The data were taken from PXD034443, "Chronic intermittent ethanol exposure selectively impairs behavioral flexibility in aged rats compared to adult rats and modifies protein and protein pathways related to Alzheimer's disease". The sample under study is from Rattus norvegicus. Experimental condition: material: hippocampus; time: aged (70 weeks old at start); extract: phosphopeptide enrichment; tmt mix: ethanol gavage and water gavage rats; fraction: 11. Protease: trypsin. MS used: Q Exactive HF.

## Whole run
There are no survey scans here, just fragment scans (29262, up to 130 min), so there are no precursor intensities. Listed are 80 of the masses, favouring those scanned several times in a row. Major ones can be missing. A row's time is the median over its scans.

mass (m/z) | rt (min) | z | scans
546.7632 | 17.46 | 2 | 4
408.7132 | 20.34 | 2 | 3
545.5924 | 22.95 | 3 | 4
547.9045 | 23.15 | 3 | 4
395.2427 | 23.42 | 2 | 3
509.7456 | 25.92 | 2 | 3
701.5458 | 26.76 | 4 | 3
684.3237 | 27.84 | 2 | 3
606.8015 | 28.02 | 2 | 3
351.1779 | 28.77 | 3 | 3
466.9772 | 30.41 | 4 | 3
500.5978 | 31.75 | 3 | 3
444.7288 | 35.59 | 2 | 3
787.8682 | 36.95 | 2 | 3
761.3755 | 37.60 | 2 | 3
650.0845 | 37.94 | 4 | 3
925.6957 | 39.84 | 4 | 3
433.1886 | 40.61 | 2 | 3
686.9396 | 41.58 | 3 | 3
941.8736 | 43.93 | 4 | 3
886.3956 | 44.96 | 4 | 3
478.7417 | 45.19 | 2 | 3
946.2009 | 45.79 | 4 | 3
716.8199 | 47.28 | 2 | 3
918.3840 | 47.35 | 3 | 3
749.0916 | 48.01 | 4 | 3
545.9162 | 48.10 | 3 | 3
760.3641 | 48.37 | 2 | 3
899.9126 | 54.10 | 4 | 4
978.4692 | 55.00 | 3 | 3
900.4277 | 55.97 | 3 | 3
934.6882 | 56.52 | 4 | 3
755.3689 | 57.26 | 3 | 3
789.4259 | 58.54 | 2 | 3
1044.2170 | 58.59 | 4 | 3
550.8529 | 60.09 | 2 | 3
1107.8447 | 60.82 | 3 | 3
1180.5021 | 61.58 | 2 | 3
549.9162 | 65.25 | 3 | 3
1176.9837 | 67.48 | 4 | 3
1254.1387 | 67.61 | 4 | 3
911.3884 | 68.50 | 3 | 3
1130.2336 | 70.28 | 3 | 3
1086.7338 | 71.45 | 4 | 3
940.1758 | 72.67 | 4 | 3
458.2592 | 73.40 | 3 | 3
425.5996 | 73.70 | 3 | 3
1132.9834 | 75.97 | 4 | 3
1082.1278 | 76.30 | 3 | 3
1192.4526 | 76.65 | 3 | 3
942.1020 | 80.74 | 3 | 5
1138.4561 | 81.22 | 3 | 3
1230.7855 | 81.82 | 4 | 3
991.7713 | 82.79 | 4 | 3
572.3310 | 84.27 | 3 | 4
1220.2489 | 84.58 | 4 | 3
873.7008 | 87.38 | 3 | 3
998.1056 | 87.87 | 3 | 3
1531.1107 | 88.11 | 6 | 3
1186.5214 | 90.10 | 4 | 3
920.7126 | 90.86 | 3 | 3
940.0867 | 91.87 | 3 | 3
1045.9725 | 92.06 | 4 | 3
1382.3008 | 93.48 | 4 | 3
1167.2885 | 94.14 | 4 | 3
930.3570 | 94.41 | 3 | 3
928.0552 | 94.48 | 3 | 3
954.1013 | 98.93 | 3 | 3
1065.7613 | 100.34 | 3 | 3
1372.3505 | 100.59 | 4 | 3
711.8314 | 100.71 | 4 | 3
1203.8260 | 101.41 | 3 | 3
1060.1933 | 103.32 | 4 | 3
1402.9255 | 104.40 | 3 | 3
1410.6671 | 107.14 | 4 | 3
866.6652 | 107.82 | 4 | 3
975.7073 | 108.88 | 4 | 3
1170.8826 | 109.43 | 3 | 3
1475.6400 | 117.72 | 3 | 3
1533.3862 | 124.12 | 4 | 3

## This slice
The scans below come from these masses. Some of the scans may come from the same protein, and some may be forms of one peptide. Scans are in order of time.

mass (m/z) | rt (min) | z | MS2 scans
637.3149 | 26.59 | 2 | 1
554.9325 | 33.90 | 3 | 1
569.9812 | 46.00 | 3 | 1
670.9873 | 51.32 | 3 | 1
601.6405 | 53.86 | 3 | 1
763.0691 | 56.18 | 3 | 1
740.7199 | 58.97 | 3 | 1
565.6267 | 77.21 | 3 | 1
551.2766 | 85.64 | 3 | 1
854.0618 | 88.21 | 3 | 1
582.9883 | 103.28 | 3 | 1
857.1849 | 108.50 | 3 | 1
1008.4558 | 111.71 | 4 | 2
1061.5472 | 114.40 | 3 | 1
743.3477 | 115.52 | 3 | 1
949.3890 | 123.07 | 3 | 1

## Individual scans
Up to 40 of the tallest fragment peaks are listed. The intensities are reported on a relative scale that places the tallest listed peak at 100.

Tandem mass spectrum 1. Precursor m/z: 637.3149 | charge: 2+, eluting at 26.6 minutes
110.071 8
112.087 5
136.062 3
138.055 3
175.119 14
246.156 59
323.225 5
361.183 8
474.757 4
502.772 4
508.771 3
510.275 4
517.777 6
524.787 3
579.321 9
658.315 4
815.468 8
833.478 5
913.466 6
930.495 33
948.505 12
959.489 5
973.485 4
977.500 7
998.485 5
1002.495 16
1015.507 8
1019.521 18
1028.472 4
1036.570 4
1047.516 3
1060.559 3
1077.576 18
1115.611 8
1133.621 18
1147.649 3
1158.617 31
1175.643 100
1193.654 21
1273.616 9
Peaks accounted for:
112.09,immonium R-17
175.12,y1
246.16,y2
361.18,y3
658.32,y6-98
815.47,b5-98
930.50,b6-98
1028.47,b6
1273.62,p
Sequences that fit:
1. (tmtpro)-GRS(ph)LDDAR (0.85)
2. another sequence or form (0.15)
Protein: Microtubule-actin cross-linking factor 1 (Macf1, D3ZHV2)

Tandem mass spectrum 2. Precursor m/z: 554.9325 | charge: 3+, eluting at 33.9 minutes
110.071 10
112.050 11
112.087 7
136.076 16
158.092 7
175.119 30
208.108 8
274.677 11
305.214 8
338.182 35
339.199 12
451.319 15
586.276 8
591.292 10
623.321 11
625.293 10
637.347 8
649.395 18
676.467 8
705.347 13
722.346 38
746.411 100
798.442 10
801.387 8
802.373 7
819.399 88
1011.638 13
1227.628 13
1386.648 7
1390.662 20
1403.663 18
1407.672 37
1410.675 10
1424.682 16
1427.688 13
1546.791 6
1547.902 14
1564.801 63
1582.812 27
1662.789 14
Peaks accounted for:
112.09,immonium R-17
136.08,immonium Y
158.09,y1-17
175.12,y1
274.68,b2^2+
305.21,intact tag
338.18,y2
339.20,b3^2+
625.29,y5
649.40,a3
722.35,y6
746.41,b4-98
801.39,y7-18
802.37,y7-17
819.40,y7
1227.63,b9-98
1662.79,p
Sequences that fit:
1. (tmtpro)-SRES(ph)PPGTEYR (0.99)
Protein: Zinc finger CCCH type containing 6 (Predicted) (Zc3h6, A6HQ43)

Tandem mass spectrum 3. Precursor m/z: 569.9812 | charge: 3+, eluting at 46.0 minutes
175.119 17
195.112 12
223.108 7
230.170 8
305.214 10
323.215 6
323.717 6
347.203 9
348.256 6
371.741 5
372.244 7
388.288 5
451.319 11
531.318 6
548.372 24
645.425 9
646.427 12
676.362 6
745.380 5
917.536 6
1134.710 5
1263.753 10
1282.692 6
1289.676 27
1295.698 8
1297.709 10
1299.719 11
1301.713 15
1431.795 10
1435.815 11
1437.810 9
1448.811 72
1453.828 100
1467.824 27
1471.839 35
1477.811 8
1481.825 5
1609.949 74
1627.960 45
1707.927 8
Peaks accounted for:
175.12,y1
305.21,intact tag
347.20,y3
676.36,y6
745.38,y7-98
1134.71,b5-98
1263.75,b6-98
1435.82,b8-98
1707.93,p
Sequences that fit:
1. (tmtpro)-QK(tmtpro)S(ph)SLEATR (0.85)
2. another sequence or form (0.15)
Protein: Microtubule-actin cross-linking factor 1 (Macf1, D3ZHV2)

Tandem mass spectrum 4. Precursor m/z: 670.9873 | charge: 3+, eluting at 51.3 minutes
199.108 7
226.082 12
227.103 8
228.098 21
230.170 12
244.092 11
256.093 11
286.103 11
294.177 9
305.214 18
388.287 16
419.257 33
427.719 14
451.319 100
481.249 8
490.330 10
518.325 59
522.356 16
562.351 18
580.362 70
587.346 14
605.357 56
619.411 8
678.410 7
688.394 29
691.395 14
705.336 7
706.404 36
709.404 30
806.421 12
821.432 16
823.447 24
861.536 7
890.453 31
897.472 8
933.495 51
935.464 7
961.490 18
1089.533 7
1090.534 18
Peaks accounted for:
226.08,internal-EN-18
244.09,internal-EN
305.21,intact tag
419.26,b1
451.32,y1
490.33,a2
518.33,b2
562.35,y2-18
580.36,y2
587.35,b3-18
605.36,b3
678.41,a4
688.39,b4-18
691.40,y3-18
706.40,b4
709.40,y3
806.42,y4-17
821.43,b5
823.45,y4
890.45,b6-98
935.46,y5-17
961.49,b7-98
1090.53,b8-98
Sequences that fit:
1. (tmtpro)-NVSTDS(ph)AENEEK(tmtpro) (0.99)
Protein: C-Jun-amino-terminal kinase-interacting protein 4 (Spag9, A0A0G2K6E8)

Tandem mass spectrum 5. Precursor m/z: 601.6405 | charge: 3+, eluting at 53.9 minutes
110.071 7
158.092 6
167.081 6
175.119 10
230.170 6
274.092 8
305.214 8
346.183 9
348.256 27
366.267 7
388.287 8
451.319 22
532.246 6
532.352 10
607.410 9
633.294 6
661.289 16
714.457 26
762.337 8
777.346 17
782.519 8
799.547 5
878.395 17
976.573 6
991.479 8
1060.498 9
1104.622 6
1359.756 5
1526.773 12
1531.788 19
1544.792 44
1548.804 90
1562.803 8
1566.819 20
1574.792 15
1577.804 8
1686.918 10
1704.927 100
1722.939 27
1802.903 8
Peaks accounted for:
158.09,y1-17
175.12,y1
305.21,intact tag
346.18,y3
348.26,a1
532.25,y5
532.35,b2
633.29,y6
714.46,b4-98
777.35,y8
878.40,y9
991.48,y10
1060.50,y11-98
1359.76,b11-98
1802.90,p
Sequences that fit:
1. (tmtpro)-ARLS(ph)ITGSTGENGR (0.99)
Protein: Isoform 3 of Glutamate receptor 2 (Gria2, P19491-3)

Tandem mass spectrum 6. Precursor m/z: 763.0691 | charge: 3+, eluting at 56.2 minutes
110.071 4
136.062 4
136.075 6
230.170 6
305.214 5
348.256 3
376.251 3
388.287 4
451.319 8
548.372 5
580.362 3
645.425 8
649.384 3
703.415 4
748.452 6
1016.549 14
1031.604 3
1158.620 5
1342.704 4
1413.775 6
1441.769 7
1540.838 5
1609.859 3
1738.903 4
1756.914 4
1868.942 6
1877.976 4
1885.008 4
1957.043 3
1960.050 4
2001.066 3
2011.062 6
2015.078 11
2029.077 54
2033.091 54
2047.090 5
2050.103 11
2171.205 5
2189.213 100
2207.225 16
Peaks accounted for:
305.21,intact tag
348.26,a1
376.25,b1
451.32,y1
580.36,y2
649.38,y3-98
703.42,b5
748.45,y4-98
1031.60,y7-98
1158.62,b10
1342.70,b12
1413.78,a13
1441.77,b13
1540.84,b14
1609.86,b15-98
1738.90,b16-98
Sequences that fit:
1. (tmtpro)-AGGGRPSSPSPSVVS(ph)EK(tmtpro) (0.90)
Protein: Calcium-dependent secretion activator 1 (Cadps, Q62717)

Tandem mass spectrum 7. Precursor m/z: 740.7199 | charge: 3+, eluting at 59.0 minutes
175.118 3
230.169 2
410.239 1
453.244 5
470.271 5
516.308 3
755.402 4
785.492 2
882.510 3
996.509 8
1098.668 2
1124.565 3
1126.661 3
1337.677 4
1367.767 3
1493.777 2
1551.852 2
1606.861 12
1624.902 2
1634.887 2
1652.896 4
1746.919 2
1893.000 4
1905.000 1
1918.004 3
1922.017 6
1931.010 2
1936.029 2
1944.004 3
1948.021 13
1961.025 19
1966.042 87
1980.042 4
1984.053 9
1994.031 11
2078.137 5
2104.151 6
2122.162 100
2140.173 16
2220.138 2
Peaks accounted for:
175.12,y1
453.24,y4-17
470.27,y4
516.31,b3-98
755.40,y7
785.49,b5-98
996.51,y10
1124.57,y12
1126.66,b10-98
1337.68,y15
1367.77,b13-98
1493.78,y16
1551.85,b15-98
1606.86,y17
1652.90,b16-98
1746.92,y19-98
2220.14,p
Sequences that fit:
1. (tmtpro)-AAS(ph)LRGGVGAPGSPSTPPTR (0.99)
Protein: Protein phosphatase 1H (Ppm1h, Q5M821)

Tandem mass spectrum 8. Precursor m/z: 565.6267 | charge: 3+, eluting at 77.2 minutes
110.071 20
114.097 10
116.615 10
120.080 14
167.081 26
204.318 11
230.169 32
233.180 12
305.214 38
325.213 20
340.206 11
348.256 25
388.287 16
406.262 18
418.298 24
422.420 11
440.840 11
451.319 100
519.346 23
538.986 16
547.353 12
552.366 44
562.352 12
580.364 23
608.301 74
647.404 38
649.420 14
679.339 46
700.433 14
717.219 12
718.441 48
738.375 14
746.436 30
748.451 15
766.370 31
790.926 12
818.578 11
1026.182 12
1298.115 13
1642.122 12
Peaks accounted for:
305.21,intact tag
325.21,y3^2+
451.32,y1
552.37,y2
608.30,b3
649.42,y3
679.34,b4
718.44,y4-98
738.38,a5
766.37,b5
Sequences that fit:
1. (tmtpro)-GMDASLS(ph)PTK(tmtpro) (0.99)
Protein: Microtubule-actin cross-linking factor 1 (Macf1, D3ZHV2)

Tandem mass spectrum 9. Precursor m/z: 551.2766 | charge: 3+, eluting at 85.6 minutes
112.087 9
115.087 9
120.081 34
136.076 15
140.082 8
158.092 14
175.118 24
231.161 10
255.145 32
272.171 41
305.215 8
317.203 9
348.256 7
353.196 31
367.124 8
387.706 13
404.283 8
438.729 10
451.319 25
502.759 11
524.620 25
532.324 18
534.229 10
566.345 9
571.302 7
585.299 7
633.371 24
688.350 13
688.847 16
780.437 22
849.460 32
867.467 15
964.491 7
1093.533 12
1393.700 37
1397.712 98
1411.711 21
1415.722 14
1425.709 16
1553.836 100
Peaks accounted for:
112.09,immonium R-17
120.08,immonium F
158.09,y1-17
175.12,y1
231.16,b1^2+
255.15,y2-17
272.17,y2
305.22,intact tag
353.20,b3^2+
387.71,b4-98^2+
532.32,y4
585.30,b7-98^2+
633.37,y5
780.44,y6
849.46,y7-98
964.49,y8-98
1093.53,y9-98
Sequences that fit:
1. (tmtpro)-REDS(ph)FTFIPR (0.99)
Protein: Guanylate cyclase soluble subunit alpha-2 (Gucy1a2, Q9WVI4)

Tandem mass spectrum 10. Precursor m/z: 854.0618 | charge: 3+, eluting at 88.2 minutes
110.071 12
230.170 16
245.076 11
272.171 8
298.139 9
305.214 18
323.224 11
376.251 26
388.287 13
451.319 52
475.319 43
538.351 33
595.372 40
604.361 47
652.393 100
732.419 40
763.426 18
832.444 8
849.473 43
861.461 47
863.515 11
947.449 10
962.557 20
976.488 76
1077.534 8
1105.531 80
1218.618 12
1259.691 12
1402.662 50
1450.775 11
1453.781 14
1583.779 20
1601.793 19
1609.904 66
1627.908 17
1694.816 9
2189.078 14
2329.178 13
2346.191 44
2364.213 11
Peaks accounted for:
245.08,internal-ED
305.21,intact tag
376.25,b1
451.32,y1
475.32,b2
538.35,y2
595.37,y3
604.36,b3
652.39,y4
732.42,b4
763.43,y5-17
849.47,y6-98
861.46,b5
947.45,y6
962.56,y7-98
976.49,b6
1077.53,a7
1105.53,b7
1218.62,b8
1402.66,b10-98
Sequences that fit:
1. (tmtpro)-AVEQEDELS(ph)DIS(ph)QGGSK(tmtpro) (0.99)
Protein: C-Jun-amino-terminal kinase-interacting protein 4 (Spag9, A0A0G2K6E8)

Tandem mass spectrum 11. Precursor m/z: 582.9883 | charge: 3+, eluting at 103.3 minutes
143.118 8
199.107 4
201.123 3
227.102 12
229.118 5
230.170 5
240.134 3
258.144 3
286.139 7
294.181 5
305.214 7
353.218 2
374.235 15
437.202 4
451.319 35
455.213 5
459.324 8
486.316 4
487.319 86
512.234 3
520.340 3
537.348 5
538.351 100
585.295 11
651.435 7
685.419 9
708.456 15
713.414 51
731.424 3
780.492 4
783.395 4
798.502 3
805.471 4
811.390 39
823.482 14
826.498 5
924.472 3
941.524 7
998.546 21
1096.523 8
Peaks accounted for:
199.11,internal-PE-28
201.12,internal-LS
227.10,internal-PE
229.12,internal-ID
240.13,internal-GLS-18
258.14,internal-GLS
286.14,internal-IDG
305.21,intact tag
451.32,y1
455.21,internal-PEID
487.32,b2-98
512.23,internal-PEIDG
520.34,y2-18
538.35,y2
585.30,b2
651.44,y3
708.46,y4
713.41,b4-98
783.40,a4
805.47,y5-18
811.39,b4
823.48,y5
826.50,b5-98
924.47,b5
941.52,b6-98
998.55,b7-98
1096.52,b7
Sequences that fit:
1. (tmtpro)-S(ph)LPEIDGLSK(tmtpro) (0.99)
Protein: Calcium-dependent secretion activator 1 (Cadps, Q62717)

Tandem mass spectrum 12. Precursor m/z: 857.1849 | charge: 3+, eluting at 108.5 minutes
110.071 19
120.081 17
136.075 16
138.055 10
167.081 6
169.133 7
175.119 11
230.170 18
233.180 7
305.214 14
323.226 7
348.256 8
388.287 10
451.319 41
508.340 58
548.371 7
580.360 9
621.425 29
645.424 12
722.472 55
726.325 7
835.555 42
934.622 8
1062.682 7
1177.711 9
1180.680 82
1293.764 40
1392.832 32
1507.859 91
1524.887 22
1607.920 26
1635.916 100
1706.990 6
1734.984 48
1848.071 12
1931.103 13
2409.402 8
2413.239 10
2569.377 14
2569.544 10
Peaks accounted for:
305.21,intact tag
451.32,y1
508.34,y2
621.43,y3
722.47,y4
835.56,y5
934.62,y6
1062.68,y7
1177.71,y8
1180.68,b5
1293.76,b6
1392.83,b7
1507.86,b8
1607.92,a9
1635.92,b9
1706.99,a10
1734.98,b10
1848.07,b11
1931.10,b12-18
2569.54,p
Sequences that fit:
1. (tmtpro)-DK(tmtpro)VNDIVDQVITIGK(tmtpro) (0.99)
Protein: Isoform 3 of Glutamate receptor 2 (Gria2, P19491-3) (or a close relative)

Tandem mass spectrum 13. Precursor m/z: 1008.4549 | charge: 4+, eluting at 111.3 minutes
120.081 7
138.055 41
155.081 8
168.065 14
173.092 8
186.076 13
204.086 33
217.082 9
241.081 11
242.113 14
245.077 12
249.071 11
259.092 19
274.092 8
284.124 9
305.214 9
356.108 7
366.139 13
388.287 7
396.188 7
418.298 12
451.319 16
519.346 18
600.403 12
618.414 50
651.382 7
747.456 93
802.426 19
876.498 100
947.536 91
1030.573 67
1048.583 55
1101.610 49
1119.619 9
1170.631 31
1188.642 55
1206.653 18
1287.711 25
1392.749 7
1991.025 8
Peaks accounted for:
155.08,internal-AT-18
173.09,internal-AT
217.08,internal-SE
241.08,internal-EE-18
245.08,internal-DE
249.07,y2
259.09,internal-EE
305.21,intact tag
418.30,b1
519.35,b2
600.40,b3-18
618.41,b3
747.46,b4
876.50,b5
947.54,b6
1030.57,b7-18
1048.58,b7
1101.61,b8-18
1119.62,b8
1188.64,b9-18
1206.65,b9
1287.71,b10-18
1392.75,b11
1991.03,b18
Sequences that fit:
1. (tmtpro)-LTVEEATASVSEGGGLQGIS(ph)MK(tmtpro)DSDEEDEEDD (0.45)
2. (tmtpro)-LTVEEATASVSEGGGLQGISMK(tmtpro)DS(ph)DEEDEEDD (0.40)
3. another sequence or form (0.15)
The doubt is over which residue is modified.
Protein: a variant or close relative of Calcium-dependent secretion activator 1 (Cadps, Q62717)

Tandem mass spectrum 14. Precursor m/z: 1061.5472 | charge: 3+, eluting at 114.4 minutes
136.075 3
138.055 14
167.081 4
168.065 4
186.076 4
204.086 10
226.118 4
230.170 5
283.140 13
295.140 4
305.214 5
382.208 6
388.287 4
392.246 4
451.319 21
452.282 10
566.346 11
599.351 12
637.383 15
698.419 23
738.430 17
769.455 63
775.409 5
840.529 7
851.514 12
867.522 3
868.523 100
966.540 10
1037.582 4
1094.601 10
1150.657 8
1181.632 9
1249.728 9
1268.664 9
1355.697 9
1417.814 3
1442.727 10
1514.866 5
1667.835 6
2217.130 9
Peaks accounted for:
226.12,internal-PQ
283.14,internal-PGQ
305.21,intact tag
382.21,internal-VPGQ
451.32,y1
452.28,b1
566.35,y2
599.35,b2
637.38,y3
698.42,b3
738.43,y4
769.46,b4
840.53,a5
851.51,y5
868.52,b5
966.54,y6
1037.58,y7
1094.60,y8
1150.66,b8
1181.63,y9
1249.73,b9
1268.66,y10
1355.70,y11
1417.81,b11-98
1442.73,y12
1514.87,b12-98
1667.84,y14
Sequences that fit:
1. (tmtpro)-FFVAVPGQVVS(ph)PQSSSSGADLTADK(tmtpro) (0.99)
Protein: C-Jun-amino-terminal kinase-interacting protein 4 (Spag9, A0A0G2K6E8)

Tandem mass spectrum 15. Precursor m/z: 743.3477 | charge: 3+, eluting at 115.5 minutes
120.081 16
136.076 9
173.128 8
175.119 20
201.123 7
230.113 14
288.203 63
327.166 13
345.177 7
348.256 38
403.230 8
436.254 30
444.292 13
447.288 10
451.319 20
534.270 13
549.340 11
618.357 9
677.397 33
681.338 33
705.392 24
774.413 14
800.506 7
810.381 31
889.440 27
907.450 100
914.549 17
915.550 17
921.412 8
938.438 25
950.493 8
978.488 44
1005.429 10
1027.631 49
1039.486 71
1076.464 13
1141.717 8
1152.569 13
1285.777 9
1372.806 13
Peaks accounted for:
120.08,immonium F
175.12,y1
230.11,internal-TQ
288.20,y2
403.23,y3
436.25,b1
534.27,y4
549.34,b2
618.36,b3-98
681.34,y5
705.39,b4-98
810.38,y6
907.45,b6-98
921.41,y7-17
938.44,y7
978.49,b7-98
1005.43,b6
1039.49,y8
1076.46,b7
1152.57,y9
Sequences that fit:
1. (tmtpro)-MIS(ph)SSDAITQEFMDLR (0.55)
2. (tmtpro)-MISS(ph)SDAITQEFMDLR (0.25)
3. (tmtpro)-MISSS(ph)DAITQEFMDLR (0.15)
The doubt is over which residue is modified.
Protein: Microtubule-actin cross-linking factor 1 (Macf1, D3ZHV2)

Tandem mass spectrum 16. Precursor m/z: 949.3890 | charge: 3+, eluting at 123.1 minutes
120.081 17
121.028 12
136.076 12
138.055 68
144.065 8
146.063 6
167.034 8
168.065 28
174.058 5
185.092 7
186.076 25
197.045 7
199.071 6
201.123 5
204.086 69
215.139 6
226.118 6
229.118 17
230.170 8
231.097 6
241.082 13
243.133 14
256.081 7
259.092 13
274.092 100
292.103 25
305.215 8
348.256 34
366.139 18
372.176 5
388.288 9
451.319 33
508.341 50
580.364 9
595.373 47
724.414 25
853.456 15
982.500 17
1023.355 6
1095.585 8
Peaks accounted for:
146.06,a1
174.06,b1
305.22,intact tag
372.18,internal-LEE
451.32,y1
508.34,y2
595.37,y3
724.41,y4
853.46,y5
982.50,y6
1095.59,y7
Sequences that fit:
1. (ac)-MLDPS(ph)SS(ph)EEESDEILEEESGK(tmtpro) (0.20)
2. (ac)-MLDPS(ph)SSEEES(ph)DEILEEESGK(tmtpro) (0.20)
3. (ac)-MLDPS(ph)S(ph)SEEESDEILEEESGK(tmtpro) (0.20)
4. (ac)-MLDPSS(ph)S(ph)EEESDEILEEESGK(tmtpro) (0.10)
5. another sequence or form (0.30)
The doubt is over which residue is modified.
Protein: Calcium-dependent secretion activator 1 (Cadps, Q62717), if the peptide is right

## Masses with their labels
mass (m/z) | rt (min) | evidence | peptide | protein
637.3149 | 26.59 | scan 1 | (tmtpro)-GRS(ph)LDDAR | Macf1
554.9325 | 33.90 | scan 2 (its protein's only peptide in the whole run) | (tmtpro)-SRES(ph)PPGTEYR | Zc3h6 (rests on one peptide)
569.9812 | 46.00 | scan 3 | (tmtpro)-QK(tmtpro)S(ph)SLEATR | Macf1
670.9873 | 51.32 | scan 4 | (tmtpro)-NVSTDS(ph)AENEEK(tmtpro) | Spag9
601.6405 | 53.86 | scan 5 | (tmtpro)-ARLS(ph)ITGSTGENGR | Gria2
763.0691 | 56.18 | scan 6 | (tmtpro)-AGGGRPSSPSPSVVS(ph)EK(tmtpro) | Cadps
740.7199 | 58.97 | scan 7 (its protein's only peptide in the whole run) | (tmtpro)-AAS(ph)LRGGVGAPGSPSTPPTR | Ppm1h (rests on one peptide)
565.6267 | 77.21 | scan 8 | (tmtpro)-GMDASLS(ph)PTK(tmtpro) | Macf1
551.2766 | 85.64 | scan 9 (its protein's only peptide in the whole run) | (tmtpro)-REDS(ph)FTFIPR | Gucy1a2 (rests on one peptide)
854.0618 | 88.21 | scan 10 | (tmtpro)-AVEQEDELS(ph)DIS(ph)QGGSK(tmtpro) | Spag9
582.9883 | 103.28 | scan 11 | (tmtpro)-S(ph)LPEIDGLSK(tmtpro) | Cadps
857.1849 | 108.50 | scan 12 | (tmtpro)-DK(tmtpro)VNDIVDQVITIGK(tmtpro) | Gria2 (or a close relative)
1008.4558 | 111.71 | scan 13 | (tmtpro)-LTVEEATASVSEGGGLQGIS(ph)MK(tmtpro)DSDEEDEEDD (site uncertain) | a variant or close relative of Cadps
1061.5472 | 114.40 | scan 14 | (tmtpro)-FFVAVPGQVVS(ph)PQSSSSGADLTADK(tmtpro) | Spag9
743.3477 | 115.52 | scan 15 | (tmtpro)-MIS(ph)SSDAITQEFMDLR (site uncertain) | Macf1
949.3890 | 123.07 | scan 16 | (ac)-MLDPS(ph)SS(ph)EEESDEILEEESGK(tmtpro) (only a guess) | Cadps, if the peptide is right

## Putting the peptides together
- Scans 1, 3, 8 and 15: 4 peptides of Microtubule-actin cross-linking factor 1 (Macf1, D3ZHV2). These scans cover residues 1374-1389, 2098-2106, 2423-2432 and 4585-4592 of its 5430 residues.
- Scans 4, 10 and 14: 3 peptides of C-Jun-amino-terminal kinase-interacting protein 4 (Spag9, A0A0G2K6E8). These scans cover residues 257-273, 327-338 and 1245-1269 of its 1352 residues.
- Scans 5 and 12: 2 peptides of Isoform 3 of Glutamate receptor 2 (Gria2, P19491-3). These scans cover residues 214-228 and 858-871 of its 901 residues. 1 of the peptides could also come from a close relative.
- Scans 6, 11 and 13: 3 peptides of Calcium-dependent secretion activator 1 (Cadps, Q62717) or of its close relatives. Scan 16 may belong here too.